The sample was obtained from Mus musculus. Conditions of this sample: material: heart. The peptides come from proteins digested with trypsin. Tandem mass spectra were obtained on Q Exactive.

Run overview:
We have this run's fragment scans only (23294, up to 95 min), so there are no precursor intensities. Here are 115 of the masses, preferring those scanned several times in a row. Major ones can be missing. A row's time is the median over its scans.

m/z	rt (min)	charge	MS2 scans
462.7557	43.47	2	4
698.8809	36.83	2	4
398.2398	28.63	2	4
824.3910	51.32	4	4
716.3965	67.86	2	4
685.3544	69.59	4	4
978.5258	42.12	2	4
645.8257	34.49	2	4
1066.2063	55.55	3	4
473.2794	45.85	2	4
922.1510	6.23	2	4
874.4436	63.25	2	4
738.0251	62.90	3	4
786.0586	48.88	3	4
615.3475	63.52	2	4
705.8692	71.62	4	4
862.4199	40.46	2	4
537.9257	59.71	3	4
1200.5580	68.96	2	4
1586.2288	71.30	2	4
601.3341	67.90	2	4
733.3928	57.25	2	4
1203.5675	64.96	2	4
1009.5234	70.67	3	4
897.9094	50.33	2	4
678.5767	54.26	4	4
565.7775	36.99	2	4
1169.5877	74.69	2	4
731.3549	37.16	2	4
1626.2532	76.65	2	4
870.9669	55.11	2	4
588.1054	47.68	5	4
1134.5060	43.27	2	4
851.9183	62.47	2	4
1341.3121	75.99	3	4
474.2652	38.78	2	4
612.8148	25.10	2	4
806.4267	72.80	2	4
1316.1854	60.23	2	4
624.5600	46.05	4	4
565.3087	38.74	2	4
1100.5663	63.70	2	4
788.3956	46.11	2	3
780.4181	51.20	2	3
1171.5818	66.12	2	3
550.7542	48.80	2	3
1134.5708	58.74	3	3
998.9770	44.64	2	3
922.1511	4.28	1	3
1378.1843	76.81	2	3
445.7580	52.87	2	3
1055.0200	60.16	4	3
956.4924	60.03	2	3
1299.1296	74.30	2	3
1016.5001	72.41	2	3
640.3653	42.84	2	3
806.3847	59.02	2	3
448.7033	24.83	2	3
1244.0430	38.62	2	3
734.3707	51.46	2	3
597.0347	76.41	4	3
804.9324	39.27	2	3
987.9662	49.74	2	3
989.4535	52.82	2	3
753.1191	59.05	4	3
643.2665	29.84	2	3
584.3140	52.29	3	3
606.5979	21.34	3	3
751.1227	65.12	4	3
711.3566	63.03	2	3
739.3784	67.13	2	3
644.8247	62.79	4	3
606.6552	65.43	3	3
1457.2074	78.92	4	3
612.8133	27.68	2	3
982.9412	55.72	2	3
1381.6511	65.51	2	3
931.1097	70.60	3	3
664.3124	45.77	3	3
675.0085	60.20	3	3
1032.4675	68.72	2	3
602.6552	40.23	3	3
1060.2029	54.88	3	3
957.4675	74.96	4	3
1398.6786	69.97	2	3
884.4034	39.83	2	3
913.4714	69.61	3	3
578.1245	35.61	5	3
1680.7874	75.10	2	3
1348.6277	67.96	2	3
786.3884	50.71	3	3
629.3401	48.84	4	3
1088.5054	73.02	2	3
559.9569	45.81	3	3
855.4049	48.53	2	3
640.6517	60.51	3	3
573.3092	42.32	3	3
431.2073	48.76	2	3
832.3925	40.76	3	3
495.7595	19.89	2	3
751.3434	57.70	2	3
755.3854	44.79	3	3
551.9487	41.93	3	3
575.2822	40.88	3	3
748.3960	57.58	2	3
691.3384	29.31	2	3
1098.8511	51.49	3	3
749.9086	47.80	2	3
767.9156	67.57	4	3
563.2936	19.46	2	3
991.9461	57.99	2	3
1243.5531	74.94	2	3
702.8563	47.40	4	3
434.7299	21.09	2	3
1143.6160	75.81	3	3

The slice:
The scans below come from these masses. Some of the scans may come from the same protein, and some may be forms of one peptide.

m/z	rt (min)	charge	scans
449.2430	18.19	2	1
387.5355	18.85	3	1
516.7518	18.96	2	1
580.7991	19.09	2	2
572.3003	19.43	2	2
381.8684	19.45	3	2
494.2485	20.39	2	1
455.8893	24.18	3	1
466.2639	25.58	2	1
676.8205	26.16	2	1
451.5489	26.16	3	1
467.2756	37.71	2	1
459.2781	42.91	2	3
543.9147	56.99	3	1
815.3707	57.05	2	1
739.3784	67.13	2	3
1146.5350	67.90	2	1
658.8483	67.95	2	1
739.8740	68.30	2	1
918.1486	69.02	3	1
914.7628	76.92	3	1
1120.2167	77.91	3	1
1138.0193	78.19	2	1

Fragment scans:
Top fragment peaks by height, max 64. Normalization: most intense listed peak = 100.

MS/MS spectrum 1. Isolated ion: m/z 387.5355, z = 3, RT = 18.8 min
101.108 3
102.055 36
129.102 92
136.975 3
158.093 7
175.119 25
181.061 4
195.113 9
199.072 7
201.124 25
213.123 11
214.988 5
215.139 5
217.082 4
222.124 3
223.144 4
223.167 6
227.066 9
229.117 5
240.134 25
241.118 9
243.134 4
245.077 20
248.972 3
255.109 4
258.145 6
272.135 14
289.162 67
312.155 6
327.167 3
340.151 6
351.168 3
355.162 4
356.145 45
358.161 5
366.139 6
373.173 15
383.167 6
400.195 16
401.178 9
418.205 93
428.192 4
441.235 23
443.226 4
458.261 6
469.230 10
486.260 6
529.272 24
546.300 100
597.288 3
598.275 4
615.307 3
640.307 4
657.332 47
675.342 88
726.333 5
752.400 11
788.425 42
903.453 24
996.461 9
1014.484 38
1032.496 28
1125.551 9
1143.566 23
Fragment matches:
ion	m/z
y4	546.300
y3	418.205
y5	675.342
y2	289.162
y5-H2O	657.332
b3-NH3	356.145
y6	788.425
y8-H2O	1014.484
E immonium	102.055
y8	1032.496
b2-H2O	240.134
y1	175.119
int. DI-CO	201.124
y7	903.453
y4-NH3	529.272
int. ED	245.077
y3-H2O	400.195
b3	373.173
y2-NH3	272.135
b4-NH3	469.230
y3-NH3	401.178
int. ED-H2O	227.066
b2-NH3	241.118
y1-NH3	158.093
b2	258.145
b4	486.260
int. EDI-H2O	340.151
a4	458.261
int. EDI	358.161
int. DI	229.117
int. IE-CO	215.139
b3-H2O	355.162
b5-NH3	598.275
int. ED-CO	217.082
y7-H2O++	443.226
int. IE	243.134
a1	101.108
b5-H2O	597.288
Matches:
- KEDIEKENR - 0.99

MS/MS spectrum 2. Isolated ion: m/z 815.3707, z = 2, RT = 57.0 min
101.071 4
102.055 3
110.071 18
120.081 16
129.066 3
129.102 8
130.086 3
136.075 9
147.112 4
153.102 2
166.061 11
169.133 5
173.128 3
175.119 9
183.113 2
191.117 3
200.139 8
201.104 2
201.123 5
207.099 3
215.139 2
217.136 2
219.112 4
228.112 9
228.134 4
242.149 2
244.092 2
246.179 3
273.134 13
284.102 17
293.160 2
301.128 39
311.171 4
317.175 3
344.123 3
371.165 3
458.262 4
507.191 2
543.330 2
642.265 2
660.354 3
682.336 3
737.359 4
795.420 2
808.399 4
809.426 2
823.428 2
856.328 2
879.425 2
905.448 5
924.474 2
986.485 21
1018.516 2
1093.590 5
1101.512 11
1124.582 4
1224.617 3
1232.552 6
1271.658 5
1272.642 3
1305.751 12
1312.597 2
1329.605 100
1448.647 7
Fragment matches:
ion	m/z
y9	1329.605
b2	301.128
y6	986.485
H immonium	110.071
a2	273.134
y7	1101.512
y1	175.119
Y immonium	136.075
y10-H2O	1448.647
y8	1232.552
y4	660.354
int. PMDYYW	856.328
y5	823.428
int. PMDY	507.191
Matches:
- YHPMDYYWWLR - 0.99

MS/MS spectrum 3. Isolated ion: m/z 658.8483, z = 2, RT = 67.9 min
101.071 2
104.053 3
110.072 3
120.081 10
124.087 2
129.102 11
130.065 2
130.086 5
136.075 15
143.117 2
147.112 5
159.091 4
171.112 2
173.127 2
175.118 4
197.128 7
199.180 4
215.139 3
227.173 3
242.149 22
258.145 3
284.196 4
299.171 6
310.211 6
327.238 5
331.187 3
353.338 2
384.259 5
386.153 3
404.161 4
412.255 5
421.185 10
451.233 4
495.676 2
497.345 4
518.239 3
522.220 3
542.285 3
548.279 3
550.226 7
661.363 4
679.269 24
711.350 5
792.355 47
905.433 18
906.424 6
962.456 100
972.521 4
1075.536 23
Fragment matches: none
Matches: unknown

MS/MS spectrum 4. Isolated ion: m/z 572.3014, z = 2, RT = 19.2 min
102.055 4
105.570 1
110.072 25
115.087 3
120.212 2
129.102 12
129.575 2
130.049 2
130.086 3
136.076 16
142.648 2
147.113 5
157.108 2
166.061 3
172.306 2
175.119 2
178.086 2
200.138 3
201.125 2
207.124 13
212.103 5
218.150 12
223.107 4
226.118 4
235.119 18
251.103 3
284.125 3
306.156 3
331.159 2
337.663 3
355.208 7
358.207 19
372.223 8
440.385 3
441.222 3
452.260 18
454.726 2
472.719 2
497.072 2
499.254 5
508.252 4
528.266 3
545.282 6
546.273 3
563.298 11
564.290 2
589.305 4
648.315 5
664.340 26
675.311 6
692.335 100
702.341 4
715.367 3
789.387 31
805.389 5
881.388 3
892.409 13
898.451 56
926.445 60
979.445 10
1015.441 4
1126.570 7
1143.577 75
Fragment matches:
ion	m/z
b6	692.335
b8	926.445
a8	898.451
b7	789.387
y6-H2O	664.340
H immonium	110.072
int. PH	235.119
y4	452.260
Y immonium	136.076
int. PH-CO	207.124
y2	218.150
y1-H2O	129.102
b5	563.298
y3	355.208
b5-H2O	545.282
b6-NH3	675.311
y1	147.113
E immonium	102.055
y1-NH3	130.086
y2-H2O	200.138
b6-H2O++	337.663
int. PHA	306.156
y2-NH3	201.125
b8-H2O++	454.726
Matches:
- RAYATEPHAK - 0.98

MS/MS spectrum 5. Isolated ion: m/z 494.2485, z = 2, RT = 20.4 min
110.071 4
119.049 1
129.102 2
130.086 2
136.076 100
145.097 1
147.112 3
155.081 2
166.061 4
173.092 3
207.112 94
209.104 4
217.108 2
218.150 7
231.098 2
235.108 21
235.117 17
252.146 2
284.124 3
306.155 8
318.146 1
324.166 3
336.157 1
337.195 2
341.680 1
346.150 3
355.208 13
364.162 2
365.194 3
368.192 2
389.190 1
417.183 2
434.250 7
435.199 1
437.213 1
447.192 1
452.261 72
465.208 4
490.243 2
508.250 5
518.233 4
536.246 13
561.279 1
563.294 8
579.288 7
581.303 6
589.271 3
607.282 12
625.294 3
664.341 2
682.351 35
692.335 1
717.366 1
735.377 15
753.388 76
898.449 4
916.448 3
Against scan 4, this peptide measures about 156.11 Da lighter. Recurring here: that scan's y1, y2, y3 and y4.
Fragment matches:
ion	m/z
Y immonium	136.076
a2	207.112
y7	753.388
y4	452.261
y6	682.351
b2	235.108
int. PH	235.117
y7-H2O	735.377
y3	355.208
int. PHA	306.155
y5-H2O	563.294
y4-H2O	434.250
y2	218.150
y5	581.303
int. HA	209.104
int. TEPH	465.208
H immonium	110.071
y8	916.448
y1	147.112
int. EPH-H2O	346.150
int. AT	173.092
y7-H2O++	368.192
int. TE	231.098
y3-H2O	337.195
y6-H2O	664.341
int. EPH	364.162
int. AT-H2O	155.081
y1-H2O	129.102
y1-NH3	130.086
int. AT-CO	145.097
int. EPHA	435.199
int. YAT-H2O	318.146
y6++	341.680
int. YAT	336.157
Matches:
- AYATEPHAK - 0.99

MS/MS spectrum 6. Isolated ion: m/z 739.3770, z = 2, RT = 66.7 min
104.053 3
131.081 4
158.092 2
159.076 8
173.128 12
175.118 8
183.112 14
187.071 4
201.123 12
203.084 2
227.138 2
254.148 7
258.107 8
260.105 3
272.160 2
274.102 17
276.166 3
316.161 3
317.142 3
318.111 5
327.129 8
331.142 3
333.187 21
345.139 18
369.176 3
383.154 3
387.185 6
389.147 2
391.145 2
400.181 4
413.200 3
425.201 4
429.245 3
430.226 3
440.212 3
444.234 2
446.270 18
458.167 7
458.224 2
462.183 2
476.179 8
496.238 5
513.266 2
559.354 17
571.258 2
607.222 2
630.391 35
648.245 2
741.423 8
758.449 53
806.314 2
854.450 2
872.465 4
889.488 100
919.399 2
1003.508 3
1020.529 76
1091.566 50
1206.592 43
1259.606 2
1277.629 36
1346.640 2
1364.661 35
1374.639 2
Fragment matches:
ion	m/z
y8	889.488
y9	1020.529
y7	758.449
y10	1091.566
y11	1206.592
y12	1277.629
y6	630.391
y13	1364.661
y3	333.187
int. SADA	345.139
y4	446.270
int. SAD	274.102
y5	559.354
b2-H2O	183.112
b2	201.123
a2	173.128
y1	175.118
int. ADA	258.107
y7-NH3	741.423
int. SA	159.076
b3-H2O	254.148
b4	387.185
int. DAM	318.111
y8-NH3	872.465
int. AD	187.071
int. SA-CO	131.081
int. MQA	331.142
M immonium	104.053
int. MQ	260.105
y9-NH3	1003.508
a5	430.226
y3-NH3	316.161
b5-H2O	440.212
y2	276.166
b4-H2O	369.176
y4-NH3	429.245
int. AM	203.084
b5	458.224
b9	919.399
int. AMMQ	462.183
int. ADAM	389.147
y13-H2O	1346.640
b6-H2O	571.258
int. MMQ	391.145
y1-NH3	158.092
b3	272.160
Matches:
- ISADAMMQALLGTR - 0.99

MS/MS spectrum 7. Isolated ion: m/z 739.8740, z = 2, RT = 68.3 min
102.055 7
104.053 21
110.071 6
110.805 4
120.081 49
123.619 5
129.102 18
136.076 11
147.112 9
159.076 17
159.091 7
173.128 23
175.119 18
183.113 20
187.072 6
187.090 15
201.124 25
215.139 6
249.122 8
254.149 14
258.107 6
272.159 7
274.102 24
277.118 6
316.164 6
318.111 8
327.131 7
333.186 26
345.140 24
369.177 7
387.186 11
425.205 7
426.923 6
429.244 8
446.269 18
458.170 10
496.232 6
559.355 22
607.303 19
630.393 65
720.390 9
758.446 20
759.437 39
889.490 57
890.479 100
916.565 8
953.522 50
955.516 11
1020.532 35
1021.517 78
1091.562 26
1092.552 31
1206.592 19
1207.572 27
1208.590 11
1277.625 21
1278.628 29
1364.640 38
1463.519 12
Against scan 6, the neutral mass is about 0.99 Da heavier. Recurring here: scan 6's b2, b3, b4, y1, y3, y4, y5 and y6. Shifted by that mass: that scan's y7 to 759.437, y8 to 890.479, y9 to 1021.517, y10 to 1092.552, y11 to 1207.572.
Fragment matches:
ion	m/z
y8	890.479
y9	1021.517
y6	630.393
y7	759.437
y10	1092.552
y12	1278.628
y11	1207.572
y3	333.186
b2	201.124
int. SADA	345.140
int. SAD	274.102
a2	173.128
y5	559.355
M immonium	104.053
b2-H2O	183.113
y1	175.119
y4	446.269
int. SA	159.076
b3-H2O	254.149
b4	387.186
y4-NH3	429.244
int. DAM	318.111
b3	272.159
b4-H2O	369.177
y3-NH3	316.164
int. AD	187.072
int. ADA	258.107
Matches:
- ISADAMMQ[Deamidated]ALLGTR - 0.80
- ISADAMMQALLGTR selected as M+1 - 0.15

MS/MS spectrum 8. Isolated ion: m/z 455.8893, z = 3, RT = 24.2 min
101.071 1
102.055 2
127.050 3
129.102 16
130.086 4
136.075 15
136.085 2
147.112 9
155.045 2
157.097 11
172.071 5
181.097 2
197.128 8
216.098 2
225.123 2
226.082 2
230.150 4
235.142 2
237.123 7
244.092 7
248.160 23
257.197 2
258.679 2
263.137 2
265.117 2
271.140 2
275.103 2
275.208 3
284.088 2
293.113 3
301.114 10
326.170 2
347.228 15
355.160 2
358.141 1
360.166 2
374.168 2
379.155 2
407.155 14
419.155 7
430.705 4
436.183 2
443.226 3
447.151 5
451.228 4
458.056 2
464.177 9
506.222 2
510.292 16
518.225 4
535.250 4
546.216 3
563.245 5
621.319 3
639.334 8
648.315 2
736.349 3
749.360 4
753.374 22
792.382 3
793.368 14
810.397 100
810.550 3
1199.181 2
Fragment matches: none
Matches: no confident match
Several fragments fit a peptide of similar m/z: VGNEYVTK (2+, m/z 455.24): y1 147.112, b2 157.097, y2 248.160, b3 271.140, y3 347.228, y4 510.292, b5 563.245, y5 639.334, y6 753.374, y7 810.397

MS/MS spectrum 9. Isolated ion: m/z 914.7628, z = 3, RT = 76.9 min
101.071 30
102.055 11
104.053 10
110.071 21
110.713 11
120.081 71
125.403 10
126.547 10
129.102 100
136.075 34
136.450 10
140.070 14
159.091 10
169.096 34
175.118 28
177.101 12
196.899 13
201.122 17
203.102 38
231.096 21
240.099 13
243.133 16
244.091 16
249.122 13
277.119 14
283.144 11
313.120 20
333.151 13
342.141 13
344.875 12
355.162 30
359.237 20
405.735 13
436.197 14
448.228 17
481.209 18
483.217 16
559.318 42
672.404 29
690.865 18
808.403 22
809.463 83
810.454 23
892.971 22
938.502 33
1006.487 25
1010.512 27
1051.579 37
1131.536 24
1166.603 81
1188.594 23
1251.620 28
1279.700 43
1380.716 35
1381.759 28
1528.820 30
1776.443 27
Fragment matches:
ion	m/z
y7	809.463
y10	1166.603
F immonium	120.081
y11	1279.700
y5	559.318
a2	203.102
y9	1051.579
Y immonium	136.075
y8	938.502
Q immonium	101.071
y6	672.404
y1	175.118
H immonium	110.071
b2	231.096
y3	359.237
y12++	690.865
int. LE	243.133
int. EN	244.091
int. FE	277.119
int. FT	249.122
E immonium	102.055
M immonium	104.053
Matches:
- TEQGFENMDYFTLDLEHIAEALR - 0.99

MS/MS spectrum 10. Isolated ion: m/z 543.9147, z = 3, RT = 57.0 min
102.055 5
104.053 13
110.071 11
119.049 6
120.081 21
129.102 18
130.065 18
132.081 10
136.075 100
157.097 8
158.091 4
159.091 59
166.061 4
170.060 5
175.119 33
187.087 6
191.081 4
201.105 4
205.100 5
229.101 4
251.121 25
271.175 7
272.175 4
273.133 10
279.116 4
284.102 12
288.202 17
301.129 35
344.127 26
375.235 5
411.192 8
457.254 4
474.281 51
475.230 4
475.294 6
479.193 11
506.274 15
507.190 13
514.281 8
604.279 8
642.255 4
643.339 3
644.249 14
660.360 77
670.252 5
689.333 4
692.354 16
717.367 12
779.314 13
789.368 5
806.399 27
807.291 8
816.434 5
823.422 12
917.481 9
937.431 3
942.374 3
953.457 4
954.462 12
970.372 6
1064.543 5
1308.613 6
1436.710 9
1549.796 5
The same neutral mass as scan 2, in a different charge state and at about the same time. Shared peaks include that scan's b2, y1, y4 and y5.
Fragment matches:
ion	m/z
Y immonium	136.075
y4	660.360
W immonium	159.091
y3	474.281
b2	301.129
y1	175.119
y5-NH3	806.399
int. PMD	344.127
y2	288.202
b5	644.249
int. PMDY	507.190
M immonium	104.053
y5	823.422
H immonium	110.071
a2	273.133
y2-NH3	271.175
b7	970.372
int. PMDYY	670.252
y1-NH3	158.091
int. PM-CO	201.105
y3-NH3	457.254
int. PM	229.101
a7	942.374
y4-NH3	643.339
Matches:
- YHPMDYYWWLR - 0.99
Likely co-fragmented peptide: MFNWMVTR (2+, m/z 542.76): b2 279.116, y3 375.235, y4 506.274, y5 692.354, y7 953.457

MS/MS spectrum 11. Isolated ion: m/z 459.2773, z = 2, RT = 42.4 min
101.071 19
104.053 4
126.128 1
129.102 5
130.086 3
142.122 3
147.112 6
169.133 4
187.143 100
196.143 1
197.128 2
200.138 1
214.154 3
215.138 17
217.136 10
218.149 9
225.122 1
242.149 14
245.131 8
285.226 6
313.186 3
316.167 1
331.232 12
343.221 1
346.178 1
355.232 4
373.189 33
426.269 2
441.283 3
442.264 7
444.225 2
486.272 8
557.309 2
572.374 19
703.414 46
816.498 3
Fragment matches:
ion	m/z
a2	187.143
y6	703.414
int. MLQ	373.189
Q immonium	101.071
y5	572.374
b2	215.138
int. LQ	242.149
y3	331.232
int. LM-CO	217.136
y2	218.149
int. LM	245.131
int. LMLQ	486.272
y4-NH3	442.264
y1	147.112
y1-H2O	129.102
int. LQI	355.232
M immonium	104.053
y7	816.498
y4-H2O	441.283
int. LQ-CO	214.154
y1-NH3	130.086
int. QIA	313.186
b2-H2O	197.128
int. LQIA	426.269
y2-H2O	200.138
b3	346.178
Matches:
- TLMLQIAK - 0.99

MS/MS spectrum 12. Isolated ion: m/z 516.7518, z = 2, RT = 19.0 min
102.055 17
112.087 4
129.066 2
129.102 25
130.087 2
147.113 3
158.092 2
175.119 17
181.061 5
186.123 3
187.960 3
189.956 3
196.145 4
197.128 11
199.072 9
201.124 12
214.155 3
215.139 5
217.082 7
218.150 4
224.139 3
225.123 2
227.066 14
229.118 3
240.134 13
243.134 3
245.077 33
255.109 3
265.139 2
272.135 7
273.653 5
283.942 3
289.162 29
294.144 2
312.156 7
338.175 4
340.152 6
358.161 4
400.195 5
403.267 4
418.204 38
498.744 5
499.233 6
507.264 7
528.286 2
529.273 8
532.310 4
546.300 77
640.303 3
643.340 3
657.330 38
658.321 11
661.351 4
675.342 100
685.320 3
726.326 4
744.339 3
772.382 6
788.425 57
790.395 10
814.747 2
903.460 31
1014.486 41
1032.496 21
Compared with scan 1, the neutral mass is about 128.10 Da lighter. Shared peaks include scan 1's y1, y2, y3, y4, y5, y6 and y7. Moved by the same mass: that scan's b3 to 245.077 (b2 here), b4 to 358.161 (b3 here).
Fragment matches:
ion	m/z
y5	675.342
y4	546.300
y6	788.425
y3	418.204
y5-H2O	657.330
b2	245.077
y7	903.460
y2	289.162
p	1032.496
y1	175.119
a1	102.055
b2-H2O	227.066
int. DI-CO	201.124
y5-NH3	658.321
y4-NH3	529.273
y2-NH3	272.135
a2	217.082
b3-H2O	340.152
int. IE-CO	215.139
y4++	273.653
y3-H2O	400.195
y5++	338.175
b3	358.161
b6-H2O	726.326
R-NH3 immonium	112.087
int. IE	243.134
b6	744.339
int. DI	229.118
y1-NH3	158.092
int. IE-H2O	225.123
y4-H2O	528.286
y4-NH3++	265.139
Matches:
- EDIEKENR - 0.99

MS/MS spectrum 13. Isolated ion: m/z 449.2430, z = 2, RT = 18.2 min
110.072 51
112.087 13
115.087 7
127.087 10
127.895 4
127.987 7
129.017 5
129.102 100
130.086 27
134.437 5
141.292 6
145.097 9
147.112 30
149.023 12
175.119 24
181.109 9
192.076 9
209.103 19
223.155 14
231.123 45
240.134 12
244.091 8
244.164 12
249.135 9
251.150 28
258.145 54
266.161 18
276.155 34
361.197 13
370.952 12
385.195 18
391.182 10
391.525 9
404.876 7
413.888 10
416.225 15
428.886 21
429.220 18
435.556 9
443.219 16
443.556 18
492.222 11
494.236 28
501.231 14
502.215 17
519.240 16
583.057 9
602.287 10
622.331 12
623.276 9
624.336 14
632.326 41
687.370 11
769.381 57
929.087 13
Fragment matches:
ion	m/z
y1-H2O	129.102
y6	769.381
y2-H2O	258.145
H immonium	110.072
y5	632.326
y2	276.155
y1	147.112
int. HIQD	494.236
y1-NH3	130.086
y6++	385.195
b2	266.161
y4-NH3	502.215
y4	519.240
y4-H2O	501.231
b5	622.331
y3	391.182
b2-NH3	249.135
Matches:
- KHIQDEK - 0.99

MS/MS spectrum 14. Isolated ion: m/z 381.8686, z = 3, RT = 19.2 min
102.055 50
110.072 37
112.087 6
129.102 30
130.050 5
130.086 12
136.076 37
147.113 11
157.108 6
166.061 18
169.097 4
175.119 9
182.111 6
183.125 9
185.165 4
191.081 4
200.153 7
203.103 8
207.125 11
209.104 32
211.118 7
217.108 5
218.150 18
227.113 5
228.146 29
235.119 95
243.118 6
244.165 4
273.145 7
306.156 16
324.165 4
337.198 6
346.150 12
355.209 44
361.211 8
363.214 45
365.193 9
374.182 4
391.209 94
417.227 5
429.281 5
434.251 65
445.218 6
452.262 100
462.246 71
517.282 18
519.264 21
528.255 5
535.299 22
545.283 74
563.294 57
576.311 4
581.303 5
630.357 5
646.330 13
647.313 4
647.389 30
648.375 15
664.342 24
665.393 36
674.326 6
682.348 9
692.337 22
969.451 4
Same neutral mass as scan 4, at another charge and at about the same time. The peaks in common include that scan's b5, b6, y1, y2, y3 and y4.
Fragment matches:
ion	m/z
y4	452.262
int. PH	235.119
b3	391.209
b5-H2O	545.283
b4	462.246
y4-H2O	434.251
b5	563.294
E immonium	102.055
a3	363.214
y3	355.209
Y immonium	136.076
H immonium	110.072
int. HA	209.104
y1-H2O	129.102
b2	228.146
y6-H2O	664.342
a5	535.299
b6	692.337
y2	218.150
y8+++	306.156
y1-NH3	130.086
int. PH-CO	207.125
y1	147.113
y6	682.348
a2	200.153
b2-NH3	211.118
b5-H2O++	273.145
b6-H2O	674.326
y3-H2O	337.198
R-NH3 immonium	112.087
b4-NH3	445.218
y5	581.303
b3-NH3	374.182
Matches:
- RAYATEPHAK - 0.99

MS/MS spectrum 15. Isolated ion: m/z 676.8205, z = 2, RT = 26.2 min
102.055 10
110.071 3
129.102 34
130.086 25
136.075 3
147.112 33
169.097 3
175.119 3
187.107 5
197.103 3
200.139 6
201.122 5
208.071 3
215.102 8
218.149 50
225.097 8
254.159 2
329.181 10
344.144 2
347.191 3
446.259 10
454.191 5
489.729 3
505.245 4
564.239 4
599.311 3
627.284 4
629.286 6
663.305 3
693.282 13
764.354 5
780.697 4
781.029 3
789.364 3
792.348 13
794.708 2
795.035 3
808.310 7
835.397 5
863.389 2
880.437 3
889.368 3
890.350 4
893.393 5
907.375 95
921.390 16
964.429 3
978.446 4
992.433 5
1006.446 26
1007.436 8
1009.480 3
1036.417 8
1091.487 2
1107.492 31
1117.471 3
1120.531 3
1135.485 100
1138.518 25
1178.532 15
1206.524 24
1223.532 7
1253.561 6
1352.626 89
Fragment matches:
ion	m/z
b9	1135.485
b7	907.375
p	1352.626
y2	218.149
y1-H2O	129.102
y1	147.112
a9	1107.492
b8	1006.446
y1-NH3	130.086
b10	1206.524
a10	1178.532
b6	792.348
E immonium	102.055
y3-H2O	329.181
y4	446.259
b2	215.102
b5	629.286
y10	1253.561
y2-H2O	200.139
b7++	454.191
a2	187.107
a6	764.354
y2-NH3	201.122
y10++	627.284
a8	978.446
b7-NH3	890.350
y8++	505.245
int. ERYD	564.239
Y immonium	136.075
y9-H2O	1120.531
y3	347.191
b9-H2O	1117.471
b7-H2O	889.368
b3	344.144
Matches:
- VDEERYDVEAK - 0.99

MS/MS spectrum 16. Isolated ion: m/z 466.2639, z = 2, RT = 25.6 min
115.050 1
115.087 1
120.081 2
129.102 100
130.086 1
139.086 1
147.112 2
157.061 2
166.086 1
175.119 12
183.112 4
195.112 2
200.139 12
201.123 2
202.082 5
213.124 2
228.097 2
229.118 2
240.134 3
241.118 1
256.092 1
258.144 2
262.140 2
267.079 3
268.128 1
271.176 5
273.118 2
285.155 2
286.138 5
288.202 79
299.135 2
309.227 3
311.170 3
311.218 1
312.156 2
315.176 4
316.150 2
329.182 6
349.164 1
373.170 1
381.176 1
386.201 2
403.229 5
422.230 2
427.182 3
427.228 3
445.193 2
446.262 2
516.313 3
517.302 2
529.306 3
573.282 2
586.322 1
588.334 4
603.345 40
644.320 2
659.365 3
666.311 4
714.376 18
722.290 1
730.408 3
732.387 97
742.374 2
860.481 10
Fragment matches:
ion	m/z
y6	732.387
y2	288.202
y5	603.345
y6-H2O	714.376
y1	175.119
b2	200.139
y7	860.481
b3	329.182
y2-NH3	271.176
y3	403.229
b2-NH3	183.112
y4	516.313
int. KE-H2O	240.134
b3-H2O	311.170
int. ESLD	445.193
y7-NH3++	422.230
y3-NH3	386.201
int. SL	201.123
int. KE	258.144
int. SLD	316.150
int. LD	229.118
b6	644.320
b3-NH3	312.156
y5-NH3	586.322
Matches:
- AKESLDLR - 0.99

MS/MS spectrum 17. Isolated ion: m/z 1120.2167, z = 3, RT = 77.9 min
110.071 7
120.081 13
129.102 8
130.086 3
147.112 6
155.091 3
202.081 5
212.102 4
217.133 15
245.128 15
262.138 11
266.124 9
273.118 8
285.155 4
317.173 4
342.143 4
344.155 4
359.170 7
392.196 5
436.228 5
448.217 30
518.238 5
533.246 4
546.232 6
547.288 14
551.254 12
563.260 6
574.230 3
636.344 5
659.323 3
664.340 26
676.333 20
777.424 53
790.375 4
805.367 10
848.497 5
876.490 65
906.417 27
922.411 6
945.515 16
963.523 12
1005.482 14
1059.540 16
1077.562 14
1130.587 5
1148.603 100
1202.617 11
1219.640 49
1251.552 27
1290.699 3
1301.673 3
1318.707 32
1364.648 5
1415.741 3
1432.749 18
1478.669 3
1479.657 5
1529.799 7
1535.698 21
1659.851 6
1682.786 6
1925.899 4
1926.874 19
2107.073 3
Fragment matches:
ion	m/z
b11	1148.603
b8	876.490
b7	777.424
b12	1219.640
b13	1318.707
y3	448.217
y10	1251.552
y7	906.417
b6	664.340
y13	1535.698
y5	676.333
y16	1926.874
b14	1432.749
b9-H2O	945.515
int. PF-CO	217.133
int. PF	245.128
b10	1077.562
y8	1005.482
y4	547.288
F immonium	120.081
b9	963.523
b5	551.254
b12-NH3	1202.617
y2	262.138
y6	805.367
b2	266.124
int. SNA	273.118
y1-H2O	129.102
int. NPF	359.170
H immonium	110.071
b15	1529.799
b16-NH3	1659.851
y1	147.112
int. PFFGN	563.260
int. PFF	392.196
b11-H2O	1130.587
int. SN	202.081
y11	1364.648
a6	636.344
b4	436.228
a8	848.497
int. SNAA	344.155
int. AVN	285.155
int. NP	212.102
b5-H2O	533.246
y12	1478.669
y1-NH3	130.086
b13-NH3	1301.673
Matches:
- HQGIDILVSNAAVNPFFGNLMDVTEEVWDK - 0.99

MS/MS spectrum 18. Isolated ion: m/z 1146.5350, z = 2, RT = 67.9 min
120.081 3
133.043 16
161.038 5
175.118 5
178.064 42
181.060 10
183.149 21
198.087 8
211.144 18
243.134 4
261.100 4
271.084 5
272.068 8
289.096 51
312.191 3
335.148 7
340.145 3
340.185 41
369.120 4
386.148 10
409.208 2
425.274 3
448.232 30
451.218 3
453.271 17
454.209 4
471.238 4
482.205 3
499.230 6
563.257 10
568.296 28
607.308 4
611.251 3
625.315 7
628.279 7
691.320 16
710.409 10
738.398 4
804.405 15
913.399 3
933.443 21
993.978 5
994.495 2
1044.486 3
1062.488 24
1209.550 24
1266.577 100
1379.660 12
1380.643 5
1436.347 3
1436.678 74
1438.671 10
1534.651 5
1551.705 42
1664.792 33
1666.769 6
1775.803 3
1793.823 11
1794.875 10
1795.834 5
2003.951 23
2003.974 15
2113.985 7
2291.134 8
Fragment matches:
ion	m/z
y10	1266.577
y12	1436.678
b2	289.096
y13	1551.705
int. PLE	340.185
y14	1664.792
y3	448.232
int. PLELD	568.296
y9	1209.550
y8	1062.488
int. PL-CO	183.149
y7	933.443
int. PL	211.144
int. PLEL	453.271
a1	133.043
y5	691.320
y17	2003.974
y6	804.405
y11	1379.660
y15	1793.823
b3	386.148
y4	563.257
b2-NH3	272.068
y2	335.148
int. PLELDG	625.315
b5	628.279
b4	499.230
b2-H2O	271.084
y1	175.118
y17-NH3++	993.978
int. LE	243.134
a4	471.238
a2	261.100
b3-NH3	369.120
b4-NH3	482.205
b5-NH3	611.251
y15-H2O	1775.803
b8	913.399
F immonium	120.081
y8-H2O	1044.486
Matches:
- C[Carbamidomethyl]QPLELDGLGFEELQDLC[Carbamidomethyl]R - 0.99

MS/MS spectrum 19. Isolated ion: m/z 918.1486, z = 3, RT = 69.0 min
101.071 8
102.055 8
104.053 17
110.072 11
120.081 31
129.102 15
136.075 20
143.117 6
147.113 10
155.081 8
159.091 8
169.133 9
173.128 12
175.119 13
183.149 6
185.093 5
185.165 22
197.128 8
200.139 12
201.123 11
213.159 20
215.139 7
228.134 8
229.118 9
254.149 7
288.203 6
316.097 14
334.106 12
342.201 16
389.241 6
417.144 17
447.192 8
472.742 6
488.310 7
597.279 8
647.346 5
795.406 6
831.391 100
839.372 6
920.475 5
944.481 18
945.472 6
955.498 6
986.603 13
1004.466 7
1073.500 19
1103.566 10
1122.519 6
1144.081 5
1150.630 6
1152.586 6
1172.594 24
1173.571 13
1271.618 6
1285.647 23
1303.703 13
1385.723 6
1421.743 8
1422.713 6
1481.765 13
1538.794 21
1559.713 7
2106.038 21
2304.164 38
Fragment matches:
ion	m/z
y7	831.391
F immonium	120.081
y10	1172.594
y11	1285.647
a2	185.165
y14	1538.794
b2	213.159
y9	1073.500
y8	944.481
M immonium	104.053
b3	342.201
y13	1481.765
y1	175.119
int. VE-CO	201.123
H immonium	110.072
y21-NH3++	1103.566
int. VE	229.118
int. PV-CO	169.133
int. PV	197.128
E immonium	102.055
int. GP	155.081
y5	597.279
Q immonium	101.071
int. GPV	254.149
y8++	472.742
y17-NH3++	955.498
Matches:
- LVEMGPAGAQFLGPVIVEIPHFGSMR - 0.90

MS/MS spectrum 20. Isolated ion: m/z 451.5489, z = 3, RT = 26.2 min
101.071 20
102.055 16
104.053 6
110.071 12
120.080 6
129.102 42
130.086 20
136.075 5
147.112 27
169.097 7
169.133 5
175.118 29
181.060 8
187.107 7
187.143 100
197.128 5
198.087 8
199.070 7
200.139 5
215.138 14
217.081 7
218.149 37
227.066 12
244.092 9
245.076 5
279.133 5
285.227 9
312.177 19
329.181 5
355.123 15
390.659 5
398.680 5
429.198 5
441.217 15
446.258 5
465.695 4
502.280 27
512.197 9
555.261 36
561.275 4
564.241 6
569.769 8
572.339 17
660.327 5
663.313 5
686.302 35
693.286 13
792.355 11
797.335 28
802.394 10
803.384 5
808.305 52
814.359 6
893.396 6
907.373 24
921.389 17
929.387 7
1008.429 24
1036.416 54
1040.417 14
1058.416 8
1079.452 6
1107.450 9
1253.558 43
The same neutral mass as scan 15, in a different charge state and at about the same time. Shared peaks include that scan's b6, b7, y1, y2, y4 and y10.
Fragment matches:
ion	m/z
y10	1253.558
y1-H2O	129.102
y2	218.149
y1	147.112
b7	907.373
y1-NH3	130.086
E immonium	102.055
b6	792.355
y9++	569.769
a2	187.107
y3-H2O	329.181
Y immonium	136.075
y4	446.258
y2-H2O	200.139
Matches:
- VDEERYDVEAK - 0.99

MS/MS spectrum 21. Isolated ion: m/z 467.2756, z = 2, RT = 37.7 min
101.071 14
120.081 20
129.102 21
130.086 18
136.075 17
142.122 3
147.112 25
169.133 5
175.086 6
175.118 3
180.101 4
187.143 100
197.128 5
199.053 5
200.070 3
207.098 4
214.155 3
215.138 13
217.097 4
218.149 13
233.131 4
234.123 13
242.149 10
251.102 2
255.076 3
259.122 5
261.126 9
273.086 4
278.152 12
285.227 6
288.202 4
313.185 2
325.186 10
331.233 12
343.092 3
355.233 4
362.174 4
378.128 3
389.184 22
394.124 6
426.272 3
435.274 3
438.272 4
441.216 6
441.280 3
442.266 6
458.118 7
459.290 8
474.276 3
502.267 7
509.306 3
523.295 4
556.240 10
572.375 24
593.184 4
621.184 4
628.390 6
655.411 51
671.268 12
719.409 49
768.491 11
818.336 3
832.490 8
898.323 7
Relative to scan 11, this peptide measures about 16.00 Da heavier. The peaks in common include scan 11's b2, y1, y2, y3 and y5. Shifted by that mass: scan 11's b3 to 362.174, y6 to 719.409, y7 to 832.490.
Fragment matches:
ion	m/z
a2	187.143
y6-CH4SO	655.411
y6	719.409
y1	147.112
y5	572.375
int. M[Oxidation]LQ	389.184
y1-H2O	129.102
y1-NH3	130.086
Q immonium	101.071
b2	215.138
y2	218.149
y3	331.233
y7-CH4SO	768.491
int. LQ	242.149
int. LM[Oxidation]	261.126
y4	459.290
y7	832.490
int. LM[Oxidation]LQ	502.267
y4-NH3	442.266
b2-H2O	197.128
b3	362.174
int. LM[Oxidation]-CO	233.131
int. LQI	355.233
p-CH4SO++	435.274
int. LQ-CO	214.155
y4-H2O	441.280
int. LQIA	426.272
int. QIA	313.185
Matches:
- TLM[Oxidation]LQIAK - 0.99
Likely co-fragmented peptide: NFDDYMK (2+, m/z 466.69): y2 278.152, y3 441.216, y4 556.240, y5 671.268, y6 818.336

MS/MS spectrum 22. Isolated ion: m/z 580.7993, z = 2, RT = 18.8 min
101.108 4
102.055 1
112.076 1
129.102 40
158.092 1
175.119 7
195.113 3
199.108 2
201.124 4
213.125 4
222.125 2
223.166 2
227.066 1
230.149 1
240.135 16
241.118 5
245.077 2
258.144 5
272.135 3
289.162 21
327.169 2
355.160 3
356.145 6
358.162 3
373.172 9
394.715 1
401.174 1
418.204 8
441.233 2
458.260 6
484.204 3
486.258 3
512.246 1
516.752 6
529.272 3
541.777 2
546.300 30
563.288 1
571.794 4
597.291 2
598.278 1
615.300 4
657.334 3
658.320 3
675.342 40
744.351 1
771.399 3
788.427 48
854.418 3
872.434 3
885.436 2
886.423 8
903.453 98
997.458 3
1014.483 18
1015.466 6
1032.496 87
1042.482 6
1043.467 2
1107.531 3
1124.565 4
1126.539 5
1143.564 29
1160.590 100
Same neutral mass as scan 1, in a different charge state and at about the same time. Recurring here: that scan's y1, y2, y3, y4, y5, y6, y7 and y8.
Fragment matches:
ion	m/z
p	1160.590
y7	903.453
y8	1032.496
y6	788.427
y5	675.342
y4	546.300
y2	289.162
y8-H2O	1014.483
b2-H2O	240.135
b3	373.172
y7-NH3	886.423
y3	418.204
y1	175.119
y8-NH3	1015.466
a4	458.260
y8++	516.752
b3-NH3	356.145
b2	258.144
b2-NH3	241.118
p-H2O++	571.794
a1	101.108
b5	615.300
b7-H2O	854.418
y6-NH3	771.399
b7	872.434
y4-NH3	529.272
y5-H2O	657.334
b3-H2O	355.160
y2-NH3	272.135
b4	486.258
y5-NH3	658.320
int. EDI	358.162
y7-H2O	885.436
int. ED	245.077
b5-H2O	597.291
y6++	394.715
b5-NH3	598.278
E immonium	102.055
a2	230.149
y1-NH3	158.092
y3-NH3	401.174
int. ED-H2O	227.066
Matches:
- KEDIEKENR - 0.99

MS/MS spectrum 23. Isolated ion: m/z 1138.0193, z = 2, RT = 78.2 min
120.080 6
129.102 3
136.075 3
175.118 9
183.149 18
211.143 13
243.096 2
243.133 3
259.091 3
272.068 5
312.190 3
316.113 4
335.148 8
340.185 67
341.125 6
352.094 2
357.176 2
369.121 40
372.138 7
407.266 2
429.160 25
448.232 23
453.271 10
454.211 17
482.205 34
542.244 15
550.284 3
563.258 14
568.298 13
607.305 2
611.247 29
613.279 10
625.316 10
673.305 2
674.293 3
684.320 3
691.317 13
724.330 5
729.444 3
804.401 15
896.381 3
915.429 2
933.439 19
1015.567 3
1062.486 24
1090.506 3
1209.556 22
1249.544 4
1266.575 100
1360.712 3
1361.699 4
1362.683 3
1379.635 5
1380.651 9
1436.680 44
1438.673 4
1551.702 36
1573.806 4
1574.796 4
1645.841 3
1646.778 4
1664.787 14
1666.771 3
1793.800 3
Relative to scan 18, this peptide measures about 17.03 Da lighter. Recurring here: that scan's y6, y7, y8, y9, y10, y12, y13 and y14. Shifted by that mass: that scan's b2 to 272.068, b3 to 369.121, b4 to 482.205, b5 to 611.247, b8 to 896.381.
Fragment matches:
ion	m/z
y10	1266.575
int. PLE	340.185
y12	1436.680
b3	369.121
y13	1551.702
b4	482.205
b5	611.247
y8	1062.486
y3	448.232
y9	1209.556
y7	933.439
int. PL-CO	183.149
a4	454.211
y6	804.401
y4	563.258
y14	1664.787
int. PLELD	568.298
int. PL	211.143
y5	691.317
int. PLELDG	625.316
int. PLEL	453.271
y1	175.118
y2	335.148
F immonium	120.080
a3	341.125
b6	724.330
b2	272.068
y14-H2O	1646.778
y10-NH3	1249.544
b8	896.381
y5-NH3	674.293
int. LE	243.133
int. EE	259.091
b3-NH3	352.094
y7-H2O	915.429
int. LQD	357.176
y5-H2O	673.305
Matches:
- C[Carbamidomethyl]Q[Ammonia-loss]PLELDGLGFEELQDLC[Carbamidomethyl]R - 0.75

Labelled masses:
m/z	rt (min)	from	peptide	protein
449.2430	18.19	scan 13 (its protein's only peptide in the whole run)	KHIQDEK	Bckdk (rests on one peptide)
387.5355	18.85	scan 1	KEDIEKENR	Tnni3
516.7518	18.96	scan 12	EDIEKENR	Tnni3
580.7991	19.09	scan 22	KEDIEKENR	Tnni3
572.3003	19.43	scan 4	RAYATEPHAK	Tnni3
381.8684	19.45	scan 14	RAYATEPHAK	Tnni3
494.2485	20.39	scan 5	AYATEPHAK	Tnni3
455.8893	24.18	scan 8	no label	-
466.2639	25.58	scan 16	AKESLDLR	Tnni3
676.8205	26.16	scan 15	VDEERYDVEAK	Tnni3
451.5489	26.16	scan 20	VDEERYDVEAK	Tnni3
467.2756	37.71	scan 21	TLM[Oxidation]LQIAK	Tnni3
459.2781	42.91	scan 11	TLMLQIAK	Tnni3
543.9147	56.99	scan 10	YHPMDYYWWLR	Bdh1
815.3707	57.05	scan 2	YHPMDYYWWLR	Bdh1
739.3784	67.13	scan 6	ISADAMMQALLGTR	Tnni3
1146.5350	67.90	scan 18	C[Carbamidomethyl]QPLELDGLGFEELQDLC[Carbamidomethyl]R	Tnni3
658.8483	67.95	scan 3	no label	-
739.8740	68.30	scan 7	ISADAMMQ[Deamidated]ALLGTR (uncertain)	Tnni3
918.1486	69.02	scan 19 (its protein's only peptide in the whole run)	LVEMGPAGAQFLGPVIVEIPHFGSMR	Ank3 (rests on one peptide)
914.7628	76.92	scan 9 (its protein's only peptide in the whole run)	TEQGFENMDYFTLDLEHIAEALR	Trim63 (rests on one peptide)
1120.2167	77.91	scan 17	HQGIDILVSNAAVNPFFGNLMDVTEEVWDK	Dhrs4
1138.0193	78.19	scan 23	C[Carbamidomethyl]Q[Ammonia-loss]PLELDGLGFEELQDLC[Carbamidomethyl]R (uncertain)	Tnni3, if the peptide is right

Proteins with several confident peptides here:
- Scans 1, 4, 5, 6, 7, 11, 12, 14, 15, 16, 18, 20, 21 and 22: 9 peptides of Troponin I, cardiac muscle (Tnni3, P48787). These scans cover residues 28-37, 52-59, 81-99, 108-118, 150-171 and 179-187 of its 211 residues. Scan 23 may belong here too.